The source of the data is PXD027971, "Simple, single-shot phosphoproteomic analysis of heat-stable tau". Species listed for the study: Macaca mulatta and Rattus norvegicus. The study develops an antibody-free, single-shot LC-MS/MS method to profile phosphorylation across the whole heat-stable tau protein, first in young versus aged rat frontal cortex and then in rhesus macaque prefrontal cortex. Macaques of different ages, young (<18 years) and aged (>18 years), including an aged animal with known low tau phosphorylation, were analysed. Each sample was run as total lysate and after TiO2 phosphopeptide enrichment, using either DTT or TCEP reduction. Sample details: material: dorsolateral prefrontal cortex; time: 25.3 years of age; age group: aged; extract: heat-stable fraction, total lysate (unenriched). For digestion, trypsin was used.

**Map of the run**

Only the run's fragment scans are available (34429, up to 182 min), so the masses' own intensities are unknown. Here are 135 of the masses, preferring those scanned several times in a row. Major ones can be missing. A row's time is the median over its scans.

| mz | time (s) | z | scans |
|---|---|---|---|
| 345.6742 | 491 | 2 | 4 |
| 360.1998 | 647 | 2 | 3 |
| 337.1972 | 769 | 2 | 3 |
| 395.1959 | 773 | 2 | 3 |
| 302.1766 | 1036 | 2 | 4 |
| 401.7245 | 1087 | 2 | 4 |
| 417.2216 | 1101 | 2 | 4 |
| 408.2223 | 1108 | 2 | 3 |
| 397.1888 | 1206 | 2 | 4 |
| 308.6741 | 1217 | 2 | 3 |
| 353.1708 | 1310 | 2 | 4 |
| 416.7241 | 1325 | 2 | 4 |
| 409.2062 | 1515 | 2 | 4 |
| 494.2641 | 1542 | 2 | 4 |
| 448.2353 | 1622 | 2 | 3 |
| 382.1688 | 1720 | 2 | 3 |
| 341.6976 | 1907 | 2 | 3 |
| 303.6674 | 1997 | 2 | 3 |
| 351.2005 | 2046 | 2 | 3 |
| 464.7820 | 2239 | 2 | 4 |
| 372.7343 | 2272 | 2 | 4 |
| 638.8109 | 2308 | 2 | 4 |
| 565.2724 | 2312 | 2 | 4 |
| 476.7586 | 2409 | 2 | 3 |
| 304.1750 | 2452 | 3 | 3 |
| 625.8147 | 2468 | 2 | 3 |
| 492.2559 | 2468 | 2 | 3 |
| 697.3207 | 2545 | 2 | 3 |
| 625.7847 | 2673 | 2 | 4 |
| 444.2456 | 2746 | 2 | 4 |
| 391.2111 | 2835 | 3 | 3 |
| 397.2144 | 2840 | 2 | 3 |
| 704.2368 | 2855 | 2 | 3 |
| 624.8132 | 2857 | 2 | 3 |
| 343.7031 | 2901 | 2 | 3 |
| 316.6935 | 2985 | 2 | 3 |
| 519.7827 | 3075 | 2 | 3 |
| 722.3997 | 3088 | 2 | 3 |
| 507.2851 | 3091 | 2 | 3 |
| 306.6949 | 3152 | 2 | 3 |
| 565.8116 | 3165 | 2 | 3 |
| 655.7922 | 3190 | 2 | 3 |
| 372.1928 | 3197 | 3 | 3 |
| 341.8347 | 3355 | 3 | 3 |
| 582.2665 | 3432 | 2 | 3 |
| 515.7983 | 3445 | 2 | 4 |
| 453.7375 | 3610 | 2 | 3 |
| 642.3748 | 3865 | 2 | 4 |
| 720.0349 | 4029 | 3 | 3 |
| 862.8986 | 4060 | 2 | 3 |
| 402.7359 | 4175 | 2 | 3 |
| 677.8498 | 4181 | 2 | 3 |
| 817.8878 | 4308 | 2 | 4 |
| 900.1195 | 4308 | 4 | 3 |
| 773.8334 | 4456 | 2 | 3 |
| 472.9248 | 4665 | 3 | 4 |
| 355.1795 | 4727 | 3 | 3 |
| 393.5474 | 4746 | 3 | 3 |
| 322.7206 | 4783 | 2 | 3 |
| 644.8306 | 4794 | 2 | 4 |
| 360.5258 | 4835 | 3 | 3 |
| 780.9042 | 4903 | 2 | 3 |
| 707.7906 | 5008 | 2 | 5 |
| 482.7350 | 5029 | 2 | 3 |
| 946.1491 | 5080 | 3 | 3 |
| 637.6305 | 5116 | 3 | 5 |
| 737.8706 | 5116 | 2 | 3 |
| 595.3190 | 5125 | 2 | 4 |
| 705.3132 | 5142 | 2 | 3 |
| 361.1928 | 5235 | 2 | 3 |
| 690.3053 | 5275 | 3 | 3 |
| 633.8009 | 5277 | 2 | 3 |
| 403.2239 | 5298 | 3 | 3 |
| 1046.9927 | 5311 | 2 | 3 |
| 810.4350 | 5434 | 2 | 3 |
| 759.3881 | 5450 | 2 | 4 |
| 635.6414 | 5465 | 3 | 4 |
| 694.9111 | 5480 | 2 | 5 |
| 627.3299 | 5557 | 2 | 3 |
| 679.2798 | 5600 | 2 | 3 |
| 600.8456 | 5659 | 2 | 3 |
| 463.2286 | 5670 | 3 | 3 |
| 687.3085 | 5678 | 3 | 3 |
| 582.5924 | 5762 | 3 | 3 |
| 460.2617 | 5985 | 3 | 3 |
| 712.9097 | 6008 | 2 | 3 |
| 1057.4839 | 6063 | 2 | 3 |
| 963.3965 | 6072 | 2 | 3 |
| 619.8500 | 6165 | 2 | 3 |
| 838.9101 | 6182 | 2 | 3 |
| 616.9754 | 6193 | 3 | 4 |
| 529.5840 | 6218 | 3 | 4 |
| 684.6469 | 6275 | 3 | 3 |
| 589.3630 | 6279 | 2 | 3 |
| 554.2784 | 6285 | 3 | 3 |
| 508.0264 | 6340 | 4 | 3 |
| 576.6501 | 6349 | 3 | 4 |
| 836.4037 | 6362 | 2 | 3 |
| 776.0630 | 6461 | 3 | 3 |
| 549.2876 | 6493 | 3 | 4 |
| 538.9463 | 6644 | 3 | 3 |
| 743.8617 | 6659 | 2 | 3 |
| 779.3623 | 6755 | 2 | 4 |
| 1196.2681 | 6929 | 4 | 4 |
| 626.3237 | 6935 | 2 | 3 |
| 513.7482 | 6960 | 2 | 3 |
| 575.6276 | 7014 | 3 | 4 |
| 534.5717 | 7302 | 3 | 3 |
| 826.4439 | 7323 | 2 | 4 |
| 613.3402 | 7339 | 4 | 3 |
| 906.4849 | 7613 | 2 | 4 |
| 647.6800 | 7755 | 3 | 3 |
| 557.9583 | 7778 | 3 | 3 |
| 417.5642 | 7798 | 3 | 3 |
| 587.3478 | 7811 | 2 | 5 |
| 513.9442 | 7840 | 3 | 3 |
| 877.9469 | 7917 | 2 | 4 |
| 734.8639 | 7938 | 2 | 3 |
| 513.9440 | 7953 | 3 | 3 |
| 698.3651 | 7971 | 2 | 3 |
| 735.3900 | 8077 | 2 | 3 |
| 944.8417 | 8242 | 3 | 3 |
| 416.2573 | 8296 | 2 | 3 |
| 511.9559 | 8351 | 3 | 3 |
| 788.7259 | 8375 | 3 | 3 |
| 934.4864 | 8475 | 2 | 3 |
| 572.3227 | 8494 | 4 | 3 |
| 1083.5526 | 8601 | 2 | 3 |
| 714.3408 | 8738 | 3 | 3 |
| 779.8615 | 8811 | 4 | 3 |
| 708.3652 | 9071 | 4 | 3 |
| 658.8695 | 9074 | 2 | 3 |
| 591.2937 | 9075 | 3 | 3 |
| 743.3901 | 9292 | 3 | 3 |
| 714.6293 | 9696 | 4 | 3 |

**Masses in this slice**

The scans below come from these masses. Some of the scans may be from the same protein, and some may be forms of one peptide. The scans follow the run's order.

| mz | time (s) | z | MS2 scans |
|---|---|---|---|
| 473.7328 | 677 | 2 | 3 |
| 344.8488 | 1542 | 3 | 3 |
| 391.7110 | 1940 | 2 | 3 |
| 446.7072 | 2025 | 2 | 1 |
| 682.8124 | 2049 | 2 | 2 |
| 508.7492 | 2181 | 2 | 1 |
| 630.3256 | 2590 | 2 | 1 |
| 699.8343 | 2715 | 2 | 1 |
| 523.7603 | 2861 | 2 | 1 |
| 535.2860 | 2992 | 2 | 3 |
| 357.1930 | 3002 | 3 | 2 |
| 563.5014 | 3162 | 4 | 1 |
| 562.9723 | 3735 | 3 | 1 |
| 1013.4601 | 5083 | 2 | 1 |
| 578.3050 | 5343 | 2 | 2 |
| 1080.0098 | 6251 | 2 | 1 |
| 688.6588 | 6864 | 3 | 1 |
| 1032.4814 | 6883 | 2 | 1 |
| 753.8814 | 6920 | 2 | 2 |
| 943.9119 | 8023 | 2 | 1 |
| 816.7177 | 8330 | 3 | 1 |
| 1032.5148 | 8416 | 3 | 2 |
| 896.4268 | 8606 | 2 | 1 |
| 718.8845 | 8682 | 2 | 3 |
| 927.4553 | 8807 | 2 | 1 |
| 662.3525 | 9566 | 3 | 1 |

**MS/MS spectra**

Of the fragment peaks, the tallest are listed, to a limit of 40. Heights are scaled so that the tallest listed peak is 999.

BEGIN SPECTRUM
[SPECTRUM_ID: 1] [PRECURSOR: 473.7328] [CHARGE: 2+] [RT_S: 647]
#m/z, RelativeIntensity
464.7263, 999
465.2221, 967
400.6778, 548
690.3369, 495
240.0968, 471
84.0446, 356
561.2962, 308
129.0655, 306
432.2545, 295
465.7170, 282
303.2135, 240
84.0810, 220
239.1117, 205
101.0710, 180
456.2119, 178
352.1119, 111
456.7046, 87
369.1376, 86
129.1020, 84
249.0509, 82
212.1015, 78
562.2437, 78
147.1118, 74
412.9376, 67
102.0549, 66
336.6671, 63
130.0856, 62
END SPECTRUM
Candidate peptides:
  QQEEERK (prob. 0.99)
Matched peaks: 464.7263 -> precursor-H2O 2+; 465.2221 -> precursor-NH3 2+; 400.6778 -> b6 2+; 690.3369 -> y5; 240.0968 -> b2-NH3; 84.0446 -> immonium E-H2O; 561.2962 -> y4; 432.2545 -> y3; 303.2135 -> y2; 84.0810 -> immonium K-NH3; 239.1117 -> b2-H2O; 101.0710 -> a1; 369.1376 -> b3-NH3; 129.1020 -> y1-H2O; 147.1118 -> y1; 102.0549 -> immonium E; 336.6671 -> y5-H2O 2+; 130.0856 -> y1-NH3

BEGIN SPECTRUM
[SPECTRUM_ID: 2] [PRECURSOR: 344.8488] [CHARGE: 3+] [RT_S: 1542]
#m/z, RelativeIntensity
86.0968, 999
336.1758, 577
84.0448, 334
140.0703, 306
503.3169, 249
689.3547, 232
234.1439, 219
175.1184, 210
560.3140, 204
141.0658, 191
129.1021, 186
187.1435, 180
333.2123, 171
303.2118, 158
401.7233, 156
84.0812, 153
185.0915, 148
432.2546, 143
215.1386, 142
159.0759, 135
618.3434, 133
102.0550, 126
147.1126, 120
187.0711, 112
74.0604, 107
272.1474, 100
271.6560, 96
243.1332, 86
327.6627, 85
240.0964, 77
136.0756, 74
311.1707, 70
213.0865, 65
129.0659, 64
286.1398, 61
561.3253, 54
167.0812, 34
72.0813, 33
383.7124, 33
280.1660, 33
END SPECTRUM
Candidate peptides:
  ETIEQEKR (prob. 0.99)
Matched peaks: 86.0968 -> immonium L/I; 336.1758 -> y5-H2O 2+; 84.0448 -> immonium E-H2O; 689.3547 -> y5; 175.1184 -> y1; 560.3140 -> y4; 187.1435 -> TI-CO internal; 303.2118 -> y2; 401.7233 -> y6 2+; 84.0812 -> immonium K-NH3; 432.2546 -> y3; 215.1386 -> TI internal; 102.0550 -> a1; 74.0604 -> immonium T; 272.1474 -> y4-NH3 2+; 271.6560 -> y4-H2O 2+; 243.1332 -> IE internal; 213.0865 -> b2-H2O

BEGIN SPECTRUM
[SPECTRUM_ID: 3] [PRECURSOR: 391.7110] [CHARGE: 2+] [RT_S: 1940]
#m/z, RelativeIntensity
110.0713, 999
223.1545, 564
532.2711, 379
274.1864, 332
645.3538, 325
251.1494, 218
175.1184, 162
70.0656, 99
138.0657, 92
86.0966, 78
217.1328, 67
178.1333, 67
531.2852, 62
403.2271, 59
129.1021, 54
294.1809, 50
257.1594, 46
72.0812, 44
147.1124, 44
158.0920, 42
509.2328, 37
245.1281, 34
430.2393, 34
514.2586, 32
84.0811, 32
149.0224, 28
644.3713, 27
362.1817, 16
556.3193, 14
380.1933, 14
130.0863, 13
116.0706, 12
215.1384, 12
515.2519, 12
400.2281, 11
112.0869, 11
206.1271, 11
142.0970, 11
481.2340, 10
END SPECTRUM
Candidate peptides:
  HLQEGAK (prob. 0.80)
  other (prob. 0.20)
Matched peaks: 110.0713 -> immonium H; 223.1545 -> a2; 532.2711 -> y5; 645.3538 -> y6; 251.1494 -> b2; 86.0966 -> immonium L/I; 129.1021 -> y1-H2O; 257.1594 -> y3-H2O; 147.1124 -> y1; 514.2586 -> y5-H2O; 84.0811 -> immonium K-NH3; 362.1817 -> b3-NH3; 130.0863 -> y1-NH3; 515.2519 -> y5-NH3

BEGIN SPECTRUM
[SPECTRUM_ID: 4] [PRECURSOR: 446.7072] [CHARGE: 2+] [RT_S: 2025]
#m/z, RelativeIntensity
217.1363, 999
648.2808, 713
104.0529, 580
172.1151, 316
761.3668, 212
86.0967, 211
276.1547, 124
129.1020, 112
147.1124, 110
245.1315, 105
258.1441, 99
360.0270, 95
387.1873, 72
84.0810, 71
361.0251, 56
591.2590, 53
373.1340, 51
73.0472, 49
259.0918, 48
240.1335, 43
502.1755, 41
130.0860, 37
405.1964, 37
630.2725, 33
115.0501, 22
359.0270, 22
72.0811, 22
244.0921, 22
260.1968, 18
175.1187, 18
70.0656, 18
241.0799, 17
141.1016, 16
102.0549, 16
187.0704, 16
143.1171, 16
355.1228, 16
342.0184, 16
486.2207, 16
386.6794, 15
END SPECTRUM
Candidate peptides:
  MLGGEEEK (prob. 0.99)
Matched peaks: 217.1363 -> a2; 648.2808 -> y6; 104.0529 -> immonium M; 761.3668 -> y7; 86.0967 -> immonium L/I; 276.1547 -> y2; 129.1020 -> y1-H2O; 147.1124 -> y1; 245.1315 -> b2; 258.1441 -> y2-H2O; 387.1873 -> y3-H2O; 84.0810 -> immonium K-NH3; 591.2590 -> y5; 373.1340 -> GGEE internal; 259.0918 -> EE internal; 130.0860 -> y1-NH3; 405.1964 -> y3; 630.2725 -> y6-H2O; 115.0501 -> GG internal; 244.0921 -> GGE internal; 241.0799 -> EE-H2O internal; 102.0549 -> immonium E; 187.0704 -> GE internal

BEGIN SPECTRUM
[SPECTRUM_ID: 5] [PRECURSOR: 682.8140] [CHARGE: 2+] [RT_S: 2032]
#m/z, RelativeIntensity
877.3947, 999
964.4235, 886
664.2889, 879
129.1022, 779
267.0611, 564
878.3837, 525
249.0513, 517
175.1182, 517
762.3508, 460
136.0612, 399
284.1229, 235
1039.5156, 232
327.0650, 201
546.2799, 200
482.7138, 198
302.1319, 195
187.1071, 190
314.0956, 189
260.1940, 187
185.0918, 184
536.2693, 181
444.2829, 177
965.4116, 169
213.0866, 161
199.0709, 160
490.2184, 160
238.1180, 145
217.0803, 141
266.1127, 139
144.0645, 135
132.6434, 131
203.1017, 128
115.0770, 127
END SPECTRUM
Candidate peptides:
  ETAVSPEDHSHR (prob. 0.90)
Matched peaks: 877.3947 -> y7; 964.4235 -> y8; 175.1182 -> y1; 284.1229 -> b3-H2O; 482.7138 -> y8 2+; 302.1319 -> b3; 536.2693 -> y4; 213.0866 -> b2-H2O; 203.1017 -> a2

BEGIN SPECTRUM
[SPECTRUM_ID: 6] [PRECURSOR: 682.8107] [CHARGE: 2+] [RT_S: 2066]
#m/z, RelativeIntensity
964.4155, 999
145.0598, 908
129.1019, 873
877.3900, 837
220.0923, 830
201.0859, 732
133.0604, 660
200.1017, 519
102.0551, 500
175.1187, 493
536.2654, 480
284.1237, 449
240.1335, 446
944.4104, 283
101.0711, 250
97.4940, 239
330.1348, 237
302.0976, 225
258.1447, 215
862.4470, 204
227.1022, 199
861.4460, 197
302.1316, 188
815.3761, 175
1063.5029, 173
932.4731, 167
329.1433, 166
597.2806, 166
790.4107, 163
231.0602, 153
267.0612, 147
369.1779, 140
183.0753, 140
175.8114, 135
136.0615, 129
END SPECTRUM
The same precursor as scan 5. Shared peaks include that scan's b3, y1, y4, y7 and y8.
Candidate peptides:
  ETAVSPEDHSHR (prob. 0.85)
  other (prob. 0.15)
Matched peaks: 964.4155 -> y8; 877.3900 -> y7; 102.0551 -> a1; 175.1187 -> y1; 536.2654 -> y4; 284.1237 -> b3-H2O; 240.1335 -> AVS-H2O internal; 258.1447 -> AVS internal; 302.1316 -> b3; 1063.5029 -> y9

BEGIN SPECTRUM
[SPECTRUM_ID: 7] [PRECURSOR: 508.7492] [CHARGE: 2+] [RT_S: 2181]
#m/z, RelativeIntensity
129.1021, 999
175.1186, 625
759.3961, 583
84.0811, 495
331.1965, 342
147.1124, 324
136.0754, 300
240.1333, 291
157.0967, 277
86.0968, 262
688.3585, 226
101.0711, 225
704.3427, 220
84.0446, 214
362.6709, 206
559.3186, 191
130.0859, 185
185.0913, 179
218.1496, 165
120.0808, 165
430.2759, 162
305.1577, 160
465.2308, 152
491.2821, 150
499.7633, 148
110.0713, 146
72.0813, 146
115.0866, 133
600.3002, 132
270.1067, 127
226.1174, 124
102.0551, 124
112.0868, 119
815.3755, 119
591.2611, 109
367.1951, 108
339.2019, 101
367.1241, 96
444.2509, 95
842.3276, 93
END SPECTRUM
Candidate peptides:
  SPQLEDEAK (prob. 0.99)
Matched peaks: 129.1021 -> y1-H2O; 84.0811 -> immonium K-NH3; 147.1124 -> y1; 157.0967 -> a2; 86.0968 -> immonium L/I; 101.0711 -> immonium Q; 704.3427 -> y6; 84.0446 -> immonium E-H2O; 130.0859 -> y1-NH3; 185.0913 -> b2; 218.1496 -> y2; 465.2308 -> y8 2+; 102.0551 -> immonium E; 815.3755 -> y7-NH3; 591.2611 -> y5; 339.2019 -> PQL internal

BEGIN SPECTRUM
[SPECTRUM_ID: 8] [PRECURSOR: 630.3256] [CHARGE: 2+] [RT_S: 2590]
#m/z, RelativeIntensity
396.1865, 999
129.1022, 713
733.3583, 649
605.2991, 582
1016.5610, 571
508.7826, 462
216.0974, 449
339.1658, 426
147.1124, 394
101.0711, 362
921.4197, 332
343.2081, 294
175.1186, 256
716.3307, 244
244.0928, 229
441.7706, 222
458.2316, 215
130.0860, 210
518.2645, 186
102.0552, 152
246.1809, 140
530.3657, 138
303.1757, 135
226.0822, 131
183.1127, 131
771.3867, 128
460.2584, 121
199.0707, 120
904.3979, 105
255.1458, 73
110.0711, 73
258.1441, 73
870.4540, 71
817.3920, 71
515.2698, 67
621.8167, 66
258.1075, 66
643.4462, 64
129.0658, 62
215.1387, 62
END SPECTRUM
Candidate peptides:
  NEPDKETSLVK (prob. 0.90)
Matched peaks: 129.1022 -> y1-H2O; 1016.5610 -> y9; 508.7826 -> y9 2+; 216.0974 -> a2; 147.1124 -> y1; 244.0928 -> b2; 130.0860 -> y1-NH3; 102.0552 -> immonium E; 246.1809 -> y2; 226.0822 -> b2-H2O; 460.2584 -> y8 2+; 621.8167 -> precursor-NH3 2+

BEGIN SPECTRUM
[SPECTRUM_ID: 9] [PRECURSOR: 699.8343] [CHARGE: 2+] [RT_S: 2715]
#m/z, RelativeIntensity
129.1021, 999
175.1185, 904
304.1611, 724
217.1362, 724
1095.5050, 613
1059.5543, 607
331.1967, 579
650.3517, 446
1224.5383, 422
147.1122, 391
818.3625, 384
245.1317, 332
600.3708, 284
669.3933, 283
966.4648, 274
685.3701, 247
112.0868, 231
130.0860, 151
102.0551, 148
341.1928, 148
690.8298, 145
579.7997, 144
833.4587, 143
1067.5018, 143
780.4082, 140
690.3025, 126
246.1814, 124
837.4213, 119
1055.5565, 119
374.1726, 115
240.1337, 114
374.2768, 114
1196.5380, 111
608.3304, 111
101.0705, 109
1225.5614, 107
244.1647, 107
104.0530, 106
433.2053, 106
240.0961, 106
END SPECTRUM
Candidate peptides:
  [Gln->pyro-Glu]-QEALRQQEEER (prob. 0.99)
Matched peaks: 175.1185 -> y1; 304.1611 -> y2; 1095.5050 -> b9; 1224.5383 -> b10; 818.3625 -> y6; 966.4648 -> b8; 112.0868 -> immonium R-NH3; 102.0551 -> immonium E; 690.8298 -> precursor-H2O 2+; 579.7997 -> y9 2+; 690.3025 -> y5; 837.4213 -> b7; 101.0705 -> immonium Q; 433.2053 -> y3

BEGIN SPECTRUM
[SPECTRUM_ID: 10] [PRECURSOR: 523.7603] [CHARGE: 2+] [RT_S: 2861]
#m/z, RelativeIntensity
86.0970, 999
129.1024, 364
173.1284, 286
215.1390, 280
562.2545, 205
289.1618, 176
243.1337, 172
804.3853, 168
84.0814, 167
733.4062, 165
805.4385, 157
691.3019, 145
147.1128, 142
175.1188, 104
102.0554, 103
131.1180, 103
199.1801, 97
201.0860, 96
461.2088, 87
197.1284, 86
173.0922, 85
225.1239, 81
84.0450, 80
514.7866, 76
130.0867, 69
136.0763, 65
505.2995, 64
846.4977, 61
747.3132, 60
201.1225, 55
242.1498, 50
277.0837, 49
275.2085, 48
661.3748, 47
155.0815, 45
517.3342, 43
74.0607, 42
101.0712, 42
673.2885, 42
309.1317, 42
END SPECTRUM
Candidate peptides:
  ELLETGDNR (prob. 0.99)
Matched peaks: 86.0970 -> immonium L/I; 215.1390 -> a2; 562.2545 -> y5; 289.1618 -> y2; 243.1337 -> b2; 804.3853 -> y7; 691.3019 -> y6; 175.1188 -> y1; 102.0554 -> a1; 461.2088 -> y4; 225.1239 -> b2-H2O; 84.0450 -> immonium E-H2O; 74.0607 -> immonium T; 673.2885 -> y6-H2O

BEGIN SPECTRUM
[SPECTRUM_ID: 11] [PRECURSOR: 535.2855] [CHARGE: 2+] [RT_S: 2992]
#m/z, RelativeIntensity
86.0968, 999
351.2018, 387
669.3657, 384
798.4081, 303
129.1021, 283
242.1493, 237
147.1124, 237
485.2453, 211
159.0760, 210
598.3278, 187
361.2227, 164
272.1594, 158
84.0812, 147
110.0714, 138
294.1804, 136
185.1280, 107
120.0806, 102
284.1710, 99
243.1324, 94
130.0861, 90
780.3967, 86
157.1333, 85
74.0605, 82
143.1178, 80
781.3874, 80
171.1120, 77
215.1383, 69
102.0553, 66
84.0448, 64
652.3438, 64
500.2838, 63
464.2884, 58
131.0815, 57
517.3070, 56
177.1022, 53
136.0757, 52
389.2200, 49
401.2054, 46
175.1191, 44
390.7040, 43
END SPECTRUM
Candidate peptides:
  TGLEAISNHK (prob. 0.99)
Matched peaks: 86.0968 -> immonium L/I; 669.3657 -> y6; 798.4081 -> y7; 129.1021 -> y1-H2O; 147.1124 -> y1; 485.2453 -> y4; 159.0760 -> b2; 598.3278 -> y5; 272.1594 -> b3; 84.0812 -> immonium K-NH3; 110.0714 -> immonium H; 185.1280 -> AI internal; 284.1710 -> y2; 243.1324 -> LE internal; 130.0861 -> y1-NH3; 780.3967 -> y7-H2O; 157.1333 -> AI-CO internal; 74.0605 -> a1; 143.1178 -> GL-CO internal; 781.3874 -> y7-NH3; 171.1120 -> GL internal; 215.1383 -> LE-CO internal; 102.0553 -> immonium E; 84.0448 -> immonium E-H2O; 652.3438 -> y6-NH3; 131.0815 -> a2; 401.2054 -> b4; 390.7040 -> y7-H2O 2+

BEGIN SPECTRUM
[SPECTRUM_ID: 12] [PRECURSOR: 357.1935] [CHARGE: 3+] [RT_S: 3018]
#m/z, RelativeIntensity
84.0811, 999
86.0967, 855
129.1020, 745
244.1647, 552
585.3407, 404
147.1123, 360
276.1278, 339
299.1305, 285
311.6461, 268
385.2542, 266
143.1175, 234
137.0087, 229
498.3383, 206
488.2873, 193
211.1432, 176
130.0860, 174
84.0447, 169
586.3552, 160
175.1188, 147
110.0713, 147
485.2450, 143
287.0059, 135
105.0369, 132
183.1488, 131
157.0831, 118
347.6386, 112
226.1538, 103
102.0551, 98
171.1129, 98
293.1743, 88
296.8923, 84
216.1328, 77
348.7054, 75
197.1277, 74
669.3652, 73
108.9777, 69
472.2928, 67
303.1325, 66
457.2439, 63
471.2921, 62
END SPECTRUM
The same neutral mass as scan 11, at another charge and at about the same time. Shared peaks include that scan's y1, y4 and y6.
Candidate peptides:
  TGLEAISNHK (prob. 0.90)
Matched peaks: 84.0811 -> immonium K-NH3; 86.0967 -> immonium L/I; 129.1020 -> y1-H2O; 244.1647 -> a3; 147.1123 -> y1; 130.0860 -> y1-NH3; 84.0447 -> immonium E-H2O; 110.0713 -> immonium H; 485.2450 -> y4; 102.0551 -> immonium E; 669.3652 -> y6

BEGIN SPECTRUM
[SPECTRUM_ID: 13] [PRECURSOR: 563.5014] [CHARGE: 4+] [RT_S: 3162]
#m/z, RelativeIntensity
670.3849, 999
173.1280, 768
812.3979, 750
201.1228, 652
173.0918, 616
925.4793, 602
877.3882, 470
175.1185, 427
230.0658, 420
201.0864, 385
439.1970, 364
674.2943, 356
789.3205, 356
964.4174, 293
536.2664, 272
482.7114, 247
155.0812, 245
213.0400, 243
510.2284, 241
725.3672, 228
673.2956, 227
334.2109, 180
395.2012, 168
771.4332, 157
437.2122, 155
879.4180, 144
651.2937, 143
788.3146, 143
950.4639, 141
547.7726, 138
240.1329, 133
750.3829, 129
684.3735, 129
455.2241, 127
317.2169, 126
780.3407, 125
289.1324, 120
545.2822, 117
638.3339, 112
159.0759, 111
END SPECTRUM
Compared with scan 5, the neutral mass is about 886.36 Da heavier. Shared peaks include scan 5's y1, y4, y7, y8 and y8 2+.
Candidate peptides:
  AEDAENEKETAVSPEDHSHR (prob. 0.90)
Matched peaks: 173.0918 -> a2; 877.3882 -> y7; 175.1185 -> y1; 201.0864 -> b2; 439.1970 -> y7 2+; 674.2943 -> y12-NH3 2+; 964.4174 -> y8; 536.2664 -> y4; 482.7114 -> y8 2+; 651.2937 -> y5; 780.3407 -> y6

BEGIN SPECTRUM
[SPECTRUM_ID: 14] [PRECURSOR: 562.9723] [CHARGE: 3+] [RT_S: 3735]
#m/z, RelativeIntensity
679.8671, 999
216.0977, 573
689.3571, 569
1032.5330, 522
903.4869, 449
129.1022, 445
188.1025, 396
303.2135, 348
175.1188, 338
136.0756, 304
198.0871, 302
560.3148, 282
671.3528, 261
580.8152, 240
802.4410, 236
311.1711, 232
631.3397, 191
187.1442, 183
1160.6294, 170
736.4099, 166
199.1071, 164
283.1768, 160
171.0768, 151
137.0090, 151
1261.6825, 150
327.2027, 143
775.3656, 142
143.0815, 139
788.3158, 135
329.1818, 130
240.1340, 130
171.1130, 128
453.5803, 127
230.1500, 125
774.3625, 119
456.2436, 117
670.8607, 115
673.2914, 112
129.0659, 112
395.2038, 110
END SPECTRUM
Relative to scan 2, the neutral mass is about 654.37 Da heavier. Recurring here: that scan's y1, y2, y4 and y5.
Candidate peptides:
  NTLPTKETIEQEKR (prob. 0.99)
Matched peaks: 679.8671 -> y11 2+; 216.0977 -> b2; 689.3571 -> y5; 1032.5330 -> y8; 903.4869 -> y7; 188.1025 -> a2; 303.2135 -> y2; 175.1188 -> y1; 198.0871 -> b2-H2O; 560.3148 -> y4; 671.3528 -> y5-H2O; 580.8152 -> y9 2+; 802.4410 -> y6; 311.1711 -> b3-H2O; 631.3397 -> y10 2+; 1160.6294 -> y9; 736.4099 -> y12 2+; 199.1071 -> PT internal; 1261.6825 -> y10; 327.2027 -> PTK internal; 329.1818 -> b3; 171.1130 -> PT-CO internal; 453.5803 -> y11 3+; 230.1500 -> TK internal; 456.2436 -> PTKE internal; 670.8607 -> y11-H2O 2+

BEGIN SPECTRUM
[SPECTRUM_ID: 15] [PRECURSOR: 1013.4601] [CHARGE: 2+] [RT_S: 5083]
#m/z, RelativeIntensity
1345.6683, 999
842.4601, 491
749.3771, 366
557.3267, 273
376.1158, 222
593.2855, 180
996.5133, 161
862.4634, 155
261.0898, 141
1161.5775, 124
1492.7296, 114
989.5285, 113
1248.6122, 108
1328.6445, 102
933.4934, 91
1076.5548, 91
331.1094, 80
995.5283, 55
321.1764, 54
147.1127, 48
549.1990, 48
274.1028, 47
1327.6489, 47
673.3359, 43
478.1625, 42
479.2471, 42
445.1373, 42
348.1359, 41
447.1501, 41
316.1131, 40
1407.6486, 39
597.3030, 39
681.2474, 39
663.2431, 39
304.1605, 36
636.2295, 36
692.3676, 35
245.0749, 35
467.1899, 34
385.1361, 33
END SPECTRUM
Candidate peptides:
  MEDASFPSGGNAIGVNSASSK (prob. 0.99)
Matched peaks: 1345.6683 -> y15; 749.3771 -> y8; 376.1158 -> b3; 593.2855 -> y6; 862.4634 -> y9; 261.0898 -> b2; 1161.5775 -> y13; 1492.7296 -> y16; 1248.6122 -> y14; 1328.6445 -> y15-NH3; 933.4934 -> y10; 321.1764 -> y3; 147.1127 -> y1; 274.1028 -> DAS internal; 1327.6489 -> y15-H2O; 673.3359 -> y15 2+; 479.2471 -> y5; 447.1501 -> b4; 316.1131 -> EDA internal; 681.2474 -> b6; 663.2431 -> b6-H2O; 245.0749 -> ED internal

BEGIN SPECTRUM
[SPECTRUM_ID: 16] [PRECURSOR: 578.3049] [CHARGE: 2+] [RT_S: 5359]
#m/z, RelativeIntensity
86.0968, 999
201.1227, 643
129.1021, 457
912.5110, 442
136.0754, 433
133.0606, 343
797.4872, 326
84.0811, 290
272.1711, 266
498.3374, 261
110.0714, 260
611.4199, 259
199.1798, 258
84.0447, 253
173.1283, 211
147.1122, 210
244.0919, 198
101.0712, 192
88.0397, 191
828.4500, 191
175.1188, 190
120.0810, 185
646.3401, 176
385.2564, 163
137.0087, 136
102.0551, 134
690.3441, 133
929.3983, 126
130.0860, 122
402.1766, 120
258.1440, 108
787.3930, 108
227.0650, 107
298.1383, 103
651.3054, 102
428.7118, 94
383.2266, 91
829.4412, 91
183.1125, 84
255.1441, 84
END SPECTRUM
Candidate peptides:
  DQDGEILLPR (prob. 0.99)
Matched peaks: 86.0968 -> immonium L/I; 912.5110 -> y8; 797.4872 -> y7; 272.1711 -> y2; 498.3374 -> y4; 611.4199 -> y5; 84.0447 -> immonium E-H2O; 244.0919 -> b2; 101.0712 -> immonium Q; 88.0397 -> a1; 175.1188 -> y1; 385.2564 -> y3; 102.0551 -> immonium E; 227.0650 -> b2-NH3; 255.1441 -> y2-NH3

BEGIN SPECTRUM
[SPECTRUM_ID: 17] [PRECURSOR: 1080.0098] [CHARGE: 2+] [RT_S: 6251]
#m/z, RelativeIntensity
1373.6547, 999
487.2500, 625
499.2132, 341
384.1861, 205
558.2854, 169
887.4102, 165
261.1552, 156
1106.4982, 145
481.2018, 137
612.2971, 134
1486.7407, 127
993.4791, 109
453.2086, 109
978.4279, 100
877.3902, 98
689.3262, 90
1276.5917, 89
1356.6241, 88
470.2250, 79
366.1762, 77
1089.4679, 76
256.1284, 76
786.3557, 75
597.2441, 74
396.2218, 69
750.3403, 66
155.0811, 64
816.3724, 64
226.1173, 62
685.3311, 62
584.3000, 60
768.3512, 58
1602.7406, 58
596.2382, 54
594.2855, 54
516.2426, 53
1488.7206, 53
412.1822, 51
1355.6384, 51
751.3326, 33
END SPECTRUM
Candidate peptides:
  SSPGTQDLPGIQTGMMAPENK (prob. 0.99)
Matched peaks: 1373.6547 -> y13; 487.2500 -> y4; 499.2132 -> PGTQD internal; 384.1861 -> PGTQ internal; 558.2854 -> y5; 261.1552 -> y2; 1106.4982 -> y10; 612.2971 -> PGTQDL internal; 1486.7407 -> y14; 978.4279 -> y9; 877.3902 -> y8; 689.3262 -> y6; 1276.5917 -> y12; 1356.6241 -> y13-NH3; 470.2250 -> y4-NH3; 1089.4679 -> y10-NH3; 256.1284 -> PGT internal; 786.3557 -> b8; 396.2218 -> PGIQ internal; 155.0811 -> PG internal; 768.3512 -> b8-H2O; 412.1822 -> b5-H2O; 1355.6384 -> y13-H2O

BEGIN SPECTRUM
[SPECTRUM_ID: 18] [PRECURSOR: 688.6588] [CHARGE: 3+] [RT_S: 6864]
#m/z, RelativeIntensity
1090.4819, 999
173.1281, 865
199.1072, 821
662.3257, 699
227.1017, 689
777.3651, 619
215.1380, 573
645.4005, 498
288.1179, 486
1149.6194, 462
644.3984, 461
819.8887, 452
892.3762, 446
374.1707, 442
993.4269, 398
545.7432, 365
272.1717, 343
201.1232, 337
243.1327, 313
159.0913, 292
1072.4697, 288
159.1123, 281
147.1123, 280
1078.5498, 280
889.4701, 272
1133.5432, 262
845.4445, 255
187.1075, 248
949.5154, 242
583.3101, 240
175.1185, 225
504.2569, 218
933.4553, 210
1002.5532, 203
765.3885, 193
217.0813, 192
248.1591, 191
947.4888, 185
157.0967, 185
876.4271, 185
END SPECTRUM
Candidate peptides:
  TVSEALLMEPTDDGTTMPR (prob. 0.99)
Matched peaks: 1090.4819 -> y10; 173.1281 -> a2; 199.1072 -> PT internal; 662.3257 -> y6; 227.1017 -> EP internal; 777.3651 -> y7; 288.1179 -> SEA internal; 892.3762 -> y8; 374.1707 -> LME internal; 993.4269 -> y9; 545.7432 -> y10 2+; 272.1717 -> y2; 201.1232 -> b2; 1072.4697 -> y10-H2O; 159.1123 -> VS-CO internal; 845.4445 -> b8; 187.1075 -> VS internal; 583.3101 -> b6-H2O; 175.1185 -> y1; 504.2569 -> y4; 217.0813 -> SE internal

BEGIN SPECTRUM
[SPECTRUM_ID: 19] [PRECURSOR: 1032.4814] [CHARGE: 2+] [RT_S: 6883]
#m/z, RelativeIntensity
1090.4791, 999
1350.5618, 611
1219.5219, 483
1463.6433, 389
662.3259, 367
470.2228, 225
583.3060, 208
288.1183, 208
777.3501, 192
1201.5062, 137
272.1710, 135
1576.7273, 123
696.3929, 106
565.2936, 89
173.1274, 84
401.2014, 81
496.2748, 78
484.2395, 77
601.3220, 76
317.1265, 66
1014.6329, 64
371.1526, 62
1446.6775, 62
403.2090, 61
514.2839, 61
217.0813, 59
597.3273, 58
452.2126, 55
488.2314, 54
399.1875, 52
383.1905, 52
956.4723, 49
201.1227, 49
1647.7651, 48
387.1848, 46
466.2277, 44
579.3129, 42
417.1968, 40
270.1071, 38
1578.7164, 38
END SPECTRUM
The same neutral mass as scan 18, in a different charge state and at about the same time. Recurring here: that scan's b2, y2, y6, y7 and y10.
Candidate peptides:
  TVSEALLMEPTDDGTTMPR (prob. 0.99)
Matched peaks: 1090.4791 -> y10; 1350.5618 -> y12; 1219.5219 -> y11; 1463.6433 -> y13; 662.3259 -> y6; 470.2228 -> b5-H2O; 583.3060 -> b6-H2O; 288.1183 -> SEA internal; 777.3501 -> y7; 1201.5062 -> y11-H2O; 272.1710 -> y2; 1576.7273 -> y14; 696.3929 -> b7-H2O; 173.1274 -> a2; 401.2014 -> SEAL internal; 601.3220 -> b6; 403.2090 -> y3; 217.0813 -> SE internal; 488.2314 -> b5; 399.1875 -> b4-H2O; 956.4723 -> b9-H2O; 201.1227 -> b2; 1647.7651 -> y15; 387.1848 -> VSEA internal; 417.1968 -> b4; 270.1071 -> SEA-H2O internal

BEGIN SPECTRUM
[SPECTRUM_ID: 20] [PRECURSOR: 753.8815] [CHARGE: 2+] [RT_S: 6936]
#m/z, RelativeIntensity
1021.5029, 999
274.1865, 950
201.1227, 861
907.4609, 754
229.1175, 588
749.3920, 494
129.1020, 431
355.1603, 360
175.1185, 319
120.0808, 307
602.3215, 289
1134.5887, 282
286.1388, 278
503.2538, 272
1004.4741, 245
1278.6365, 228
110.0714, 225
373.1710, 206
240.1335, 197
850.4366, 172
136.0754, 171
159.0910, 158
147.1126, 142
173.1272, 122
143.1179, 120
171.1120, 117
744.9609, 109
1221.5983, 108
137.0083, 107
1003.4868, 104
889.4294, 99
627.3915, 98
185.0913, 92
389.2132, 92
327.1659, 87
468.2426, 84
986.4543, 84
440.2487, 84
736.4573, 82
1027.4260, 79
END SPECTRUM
Candidate peptides:
  DLGSLNGTFVNDVR (prob. 0.99)
Matched peaks: 1021.5029 -> y9; 274.1865 -> y2; 201.1227 -> a2; 907.4609 -> y8; 229.1175 -> b2; 749.3920 -> y6; 355.1603 -> b4-H2O; 175.1185 -> y1; 120.0808 -> immonium F; 602.3215 -> y5; 1134.5887 -> y10; 286.1388 -> b3; 503.2538 -> y4; 1004.4741 -> y9-NH3; 1278.6365 -> y12; 373.1710 -> b4; 850.4366 -> y7; 143.1179 -> LG-CO internal; 171.1120 -> LG internal; 1003.4868 -> y9-H2O; 389.2132 -> y3; 468.2426 -> b5-H2O

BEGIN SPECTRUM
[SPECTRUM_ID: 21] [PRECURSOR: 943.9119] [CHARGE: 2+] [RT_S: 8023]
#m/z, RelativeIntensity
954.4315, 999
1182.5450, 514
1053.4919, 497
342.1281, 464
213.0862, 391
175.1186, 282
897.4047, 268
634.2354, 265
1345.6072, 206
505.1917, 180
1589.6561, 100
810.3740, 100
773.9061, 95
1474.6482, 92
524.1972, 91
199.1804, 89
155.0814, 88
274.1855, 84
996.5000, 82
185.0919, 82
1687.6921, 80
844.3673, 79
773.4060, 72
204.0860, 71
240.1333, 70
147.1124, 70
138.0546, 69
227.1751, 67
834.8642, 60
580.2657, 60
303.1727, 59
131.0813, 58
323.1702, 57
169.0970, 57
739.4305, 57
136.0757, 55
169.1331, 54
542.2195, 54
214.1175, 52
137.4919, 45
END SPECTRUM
Candidate peptides:
  EAPDEYEVGSFMEEVR (prob. 0.99)
Matched peaks: 954.4315 -> y8; 1182.5450 -> y10; 1053.4919 -> y9; 342.1281 -> PDE internal; 213.0862 -> PD internal; 175.1186 -> y1; 897.4047 -> y7; 634.2354 -> PDEYE internal; 1345.6072 -> y11; 505.1917 -> PDEY internal; 1589.6561 -> y13; 810.3740 -> y6; 1474.6482 -> y12; 524.1972 -> b5-H2O; 274.1855 -> y2; 185.0919 -> PD-CO internal; 834.8642 -> y14-H2O 2+; 169.0970 -> AP internal; 136.0757 -> immonium Y

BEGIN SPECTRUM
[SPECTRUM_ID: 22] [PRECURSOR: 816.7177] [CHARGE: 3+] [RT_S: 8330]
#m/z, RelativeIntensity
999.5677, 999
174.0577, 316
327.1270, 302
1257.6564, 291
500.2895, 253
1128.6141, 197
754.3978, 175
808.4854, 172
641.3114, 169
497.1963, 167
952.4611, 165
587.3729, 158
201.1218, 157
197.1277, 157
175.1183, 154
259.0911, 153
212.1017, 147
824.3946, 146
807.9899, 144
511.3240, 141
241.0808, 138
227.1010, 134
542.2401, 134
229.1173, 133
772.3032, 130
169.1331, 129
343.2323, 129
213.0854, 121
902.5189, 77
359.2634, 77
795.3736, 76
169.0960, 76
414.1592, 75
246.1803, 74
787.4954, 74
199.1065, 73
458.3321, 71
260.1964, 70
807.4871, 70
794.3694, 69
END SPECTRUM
Candidate peptides:
  [Acetyl]-MEPNDSTSTSVEEPDSLEVLVK (prob. 0.90)
Matched peaks: 999.5677 -> y9; 174.0577 -> b1; 327.1270 -> PND internal; 1257.6564 -> y11; 500.2895 -> y9 2+; 1128.6141 -> y10; 641.3114 -> PDSLEV internal; 587.3729 -> y5; 542.2401 -> PDSLE internal; 902.5189 -> y8; 359.2634 -> y3; 414.1592 -> PNDS internal; 246.1803 -> y2; 787.4954 -> y7; 458.3321 -> y4

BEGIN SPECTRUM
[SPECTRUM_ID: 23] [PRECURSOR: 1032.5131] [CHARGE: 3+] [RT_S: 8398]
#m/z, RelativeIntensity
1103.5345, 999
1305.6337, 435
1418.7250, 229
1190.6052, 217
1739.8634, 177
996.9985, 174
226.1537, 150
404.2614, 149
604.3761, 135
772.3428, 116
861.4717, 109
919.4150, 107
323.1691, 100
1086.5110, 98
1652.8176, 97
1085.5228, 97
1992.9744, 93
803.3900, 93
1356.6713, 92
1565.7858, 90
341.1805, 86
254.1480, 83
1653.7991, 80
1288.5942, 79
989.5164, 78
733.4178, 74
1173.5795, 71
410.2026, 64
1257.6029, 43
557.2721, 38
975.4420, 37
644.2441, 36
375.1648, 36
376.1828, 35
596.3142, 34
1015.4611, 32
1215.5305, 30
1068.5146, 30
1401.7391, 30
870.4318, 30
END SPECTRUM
Candidate peptides:
  KPSENTDFLAPGVSSFIDSNQQESITKR (prob. 0.99)
Matched peaks: 1103.5345 -> b10; 1305.6337 -> y11; 1418.7250 -> y12; 1190.6052 -> y10; 1739.8634 -> y15; 226.1537 -> b2; 404.2614 -> y3; 604.3761 -> y5; 772.3428 -> b7; 861.4717 -> y7; 919.4150 -> b8; 1086.5110 -> b10-NH3; 1652.8176 -> y14; 1085.5228 -> b10-H2O; 1992.9744 -> b19; 1356.6713 -> b13; 1565.7858 -> y13; 341.1805 -> PGVS internal; 254.1480 -> PGV internal; 1288.5942 -> y11-NH3; 733.4178 -> y6; 1173.5795 -> y10-NH3; 1257.6029 -> b12; 376.1828 -> DFL internal; 1015.4611 -> b9-NH3; 870.4318 -> y15 2+

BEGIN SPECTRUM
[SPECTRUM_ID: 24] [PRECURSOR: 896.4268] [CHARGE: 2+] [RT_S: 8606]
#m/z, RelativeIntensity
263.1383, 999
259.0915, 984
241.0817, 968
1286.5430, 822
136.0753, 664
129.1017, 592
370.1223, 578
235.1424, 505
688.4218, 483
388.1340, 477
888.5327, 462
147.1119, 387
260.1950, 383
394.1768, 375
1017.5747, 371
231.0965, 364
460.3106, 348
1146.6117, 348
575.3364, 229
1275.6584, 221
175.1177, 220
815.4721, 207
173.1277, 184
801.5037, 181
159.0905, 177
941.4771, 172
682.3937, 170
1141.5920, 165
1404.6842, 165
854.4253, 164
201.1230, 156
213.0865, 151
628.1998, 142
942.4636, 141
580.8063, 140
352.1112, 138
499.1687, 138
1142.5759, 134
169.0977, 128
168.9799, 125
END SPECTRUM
Candidate peptides:
  EEEEEEESILDTVLK (prob. 0.99)
Matched peaks: 259.0915 -> b2; 241.0817 -> b2-H2O; 129.1017 -> y1-H2O; 370.1223 -> b3-H2O; 688.4218 -> y6; 388.1340 -> b3; 888.5327 -> y8; 147.1119 -> y1; 260.1950 -> y2; 1017.5747 -> y9; 231.0965 -> a2; 460.3106 -> y4; 1146.6117 -> y10; 575.3364 -> y5; 1275.6584 -> y11; 173.1277 -> SI-CO internal; 801.5037 -> y7; 201.1230 -> SI internal; 628.1998 -> b5-H2O; 499.1687 -> b4-H2O

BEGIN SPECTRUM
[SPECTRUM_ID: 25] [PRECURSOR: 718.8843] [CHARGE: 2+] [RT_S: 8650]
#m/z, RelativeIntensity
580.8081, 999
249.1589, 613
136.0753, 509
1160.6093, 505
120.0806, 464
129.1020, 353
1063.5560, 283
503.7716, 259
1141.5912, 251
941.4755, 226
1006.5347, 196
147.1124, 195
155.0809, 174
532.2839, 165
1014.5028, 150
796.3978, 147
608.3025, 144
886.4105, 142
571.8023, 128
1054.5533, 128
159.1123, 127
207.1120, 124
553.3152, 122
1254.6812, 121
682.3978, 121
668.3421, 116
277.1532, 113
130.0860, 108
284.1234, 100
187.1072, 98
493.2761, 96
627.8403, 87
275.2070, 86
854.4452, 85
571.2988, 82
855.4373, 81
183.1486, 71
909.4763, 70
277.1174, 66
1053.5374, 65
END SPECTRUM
Candidate peptides:
  YLPGPLQDMFKK (prob. 0.99)
Matched peaks: 580.8081 -> y10 2+; 249.1589 -> a2; 136.0753 -> immonium Y; 1160.6093 -> y10; 120.0806 -> immonium F; 129.1020 -> y1-H2O; 1063.5560 -> y9; 503.7716 -> y8 2+; 1006.5347 -> y8; 147.1124 -> y1; 155.0809 -> PG internal; 532.2839 -> y9 2+; 796.3978 -> y6; 608.3025 -> PGPLQD internal; 571.8023 -> y10-H2O 2+; 553.3152 -> y4; 668.3421 -> y5; 277.1532 -> b2; 130.0860 -> y1-NH3; 493.2761 -> PGPLQ internal; 275.2070 -> y2; 909.4763 -> y7

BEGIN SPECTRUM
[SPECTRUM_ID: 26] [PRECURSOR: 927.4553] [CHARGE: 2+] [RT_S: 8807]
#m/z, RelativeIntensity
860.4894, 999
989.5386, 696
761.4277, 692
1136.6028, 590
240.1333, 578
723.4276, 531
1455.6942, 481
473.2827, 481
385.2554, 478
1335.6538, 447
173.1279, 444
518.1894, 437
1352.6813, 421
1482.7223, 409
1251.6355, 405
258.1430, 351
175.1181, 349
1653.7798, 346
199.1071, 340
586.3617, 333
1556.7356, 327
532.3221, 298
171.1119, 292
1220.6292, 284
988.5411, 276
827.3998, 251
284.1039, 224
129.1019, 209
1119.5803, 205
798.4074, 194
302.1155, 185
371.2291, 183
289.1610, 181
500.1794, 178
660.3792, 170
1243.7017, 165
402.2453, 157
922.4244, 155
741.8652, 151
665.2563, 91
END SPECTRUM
Candidate peptides:
  SIPTCTDFEVTQFPLR (prob. 0.99)
Matched peaks: 860.4894 -> y7; 989.5386 -> y8; 761.4277 -> y6; 1136.6028 -> y9; 1455.6942 -> y12; 385.2554 -> y3; 1335.6538 -> y11-NH3; 173.1279 -> a2; 518.1894 -> PTCTD internal; 1352.6813 -> y11; 1251.6355 -> y10; 175.1181 -> y1; 1653.7798 -> y14; 199.1071 -> PT internal; 1556.7356 -> y13; 532.3221 -> y4; 171.1119 -> PT-CO internal; 827.3998 -> y14 2+; 284.1039 -> PTC-H2O internal; 1119.5803 -> y9-NH3; 302.1155 -> PTC internal; 660.3792 -> y5; 665.2563 -> PTCTDF internal

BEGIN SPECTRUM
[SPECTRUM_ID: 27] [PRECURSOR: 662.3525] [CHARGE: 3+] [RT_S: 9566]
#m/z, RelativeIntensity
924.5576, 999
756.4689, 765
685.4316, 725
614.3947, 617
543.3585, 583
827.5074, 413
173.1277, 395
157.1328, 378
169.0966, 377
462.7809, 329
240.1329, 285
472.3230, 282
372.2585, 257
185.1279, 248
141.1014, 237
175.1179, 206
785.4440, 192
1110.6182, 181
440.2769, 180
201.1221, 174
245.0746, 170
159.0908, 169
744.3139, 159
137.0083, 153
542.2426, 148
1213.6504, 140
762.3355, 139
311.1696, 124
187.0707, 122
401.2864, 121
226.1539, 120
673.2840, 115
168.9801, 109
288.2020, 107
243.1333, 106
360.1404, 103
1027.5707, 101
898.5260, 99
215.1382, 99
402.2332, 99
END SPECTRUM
Candidate peptides:
  SLTEEMALGEPAAAAAALLR (prob. 0.99)
Matched peaks: 924.5576 -> y10; 756.4689 -> y8; 685.4316 -> y7; 614.3947 -> y6; 543.3585 -> y5; 827.5074 -> y9; 173.1277 -> a2; 157.1328 -> AL-CO internal; 169.0966 -> PA internal; 462.7809 -> y10 2+; 240.1329 -> PAA internal; 472.3230 -> y4; 185.1279 -> AL internal; 141.1014 -> PA-CO internal; 175.1179 -> y1; 1110.6182 -> y12; 201.1221 -> b2; 744.3139 -> b7-H2O; 542.2426 -> b5-H2O; 762.3355 -> b7; 311.1696 -> PAAA internal; 187.0707 -> GE internal; 401.2864 -> y3; 673.2840 -> b6-H2O; 288.2020 -> y2; 360.1404 -> TEE internal; 215.1382 -> LT internal

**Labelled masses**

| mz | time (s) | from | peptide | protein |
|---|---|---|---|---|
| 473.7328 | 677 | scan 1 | QQEEERK | Cplx2 (or a close relative) |
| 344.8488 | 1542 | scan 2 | ETIEQEKR | Tmsb10 |
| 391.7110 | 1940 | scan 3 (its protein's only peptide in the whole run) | HLQEGAK (uncertain) | Casr, if the peptide is right (rests on one peptide) |
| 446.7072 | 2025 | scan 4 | MLGGEEEK | Cplx2 |
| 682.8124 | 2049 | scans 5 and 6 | ETAVSPEDHSHR | SPARCL1 |
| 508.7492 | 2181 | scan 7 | SPQLEDEAK | PENK |
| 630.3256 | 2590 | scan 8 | NEPDKETSLVK | CEP170 |
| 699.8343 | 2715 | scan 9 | [Gln->pyro-Glu]-QEALRQQEEER | Cplx2 |
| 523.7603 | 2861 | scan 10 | ELLETGDNR | PENK |
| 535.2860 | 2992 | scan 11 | TGLEAISNHK | SPARCL1 |
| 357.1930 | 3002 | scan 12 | TGLEAISNHK | SPARCL1 |
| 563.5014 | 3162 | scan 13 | AEDAENEKETAVSPEDHSHR | SPARCL1 |
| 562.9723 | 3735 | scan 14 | NTLPTKETIEQEKR | Tmsb10 |
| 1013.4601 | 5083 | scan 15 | MEDASFPSGGNAIGVNSASSK | ENAH |
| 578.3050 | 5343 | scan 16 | DQDGEILLPR | DKK3 |
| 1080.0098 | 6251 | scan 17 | SSPGTQDLPGIQTGMMAPENK | CEP170 |
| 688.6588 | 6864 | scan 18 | TVSEALLMEPTDDGTTMPR | SPARCL1 |
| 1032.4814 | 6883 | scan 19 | TVSEALLMEPTDDGTTMPR | SPARCL1 |
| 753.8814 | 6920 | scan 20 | DLGSLNGTFVNDVR | CEP170 |
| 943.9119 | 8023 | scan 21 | EAPDEYEVGSFMEEVR | DKK3 |
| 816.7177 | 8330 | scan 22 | [Acetyl]-MEPNDSTSTSVEEPDSLEVLVK | BAG6 |
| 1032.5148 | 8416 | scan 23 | KPSENTDFLAPGVSSFIDSNQQESITKR | SPARCL1 |
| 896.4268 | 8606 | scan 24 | EEEEEEESILDTVLK | Cplx2 |
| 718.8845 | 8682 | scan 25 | YLPGPLQDMFKK | Cplx2 (or a close relative) |
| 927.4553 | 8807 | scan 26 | SIPTCTDFEVTQFPLR | SPARCL1 |
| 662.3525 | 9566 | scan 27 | SLTEEMALGEPAAAAAALLR | DKK3 |

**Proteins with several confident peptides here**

- Scans 1, 4, 9, 24 and 25: 5 peptides of Complexin-2 (Cplx2, P84087, Rattus norvegicus). These scans cover residues 19-26, 38-49 and 108-134 of its 134 residues. 2 of the peptides could also come from a close relative.
- Scans 2 and 14: 2 peptides of Thymosin beta-10 (Tmsb10, P63312, Rattus norvegicus). These scans cover residues 27-40 of its 44 residues.
- Scans 5, 6, 11, 12, 13, 18, 19, 23 and 26: 6 peptides of SPARC-like protein 1 (SPARCL1, F6R2E7). These scans cover residues 47-66, 133-160, 301-310, 316-334 and 508-523 of its 673 residues.
- Scans 7 and 10: 2 peptides of Proenkephalin-A (PENK, A0A5K1TUC2). These scans cover residues 192-200 and 229-237 of its 300 residues.
- Scans 8, 17 and 20: 3 peptides of Centrosomal protein of 170 kDa (CEP170, H9G2K0). These scans cover residues 59-72, 312-332 and 732-742 of its 1594 residues.
- Scans 16, 21 and 27: 3 peptides of Dickkopf-related protein 3 (DKK3, F6WNA0). These scans cover residues 293-318 and 327-346 of its 350 residues.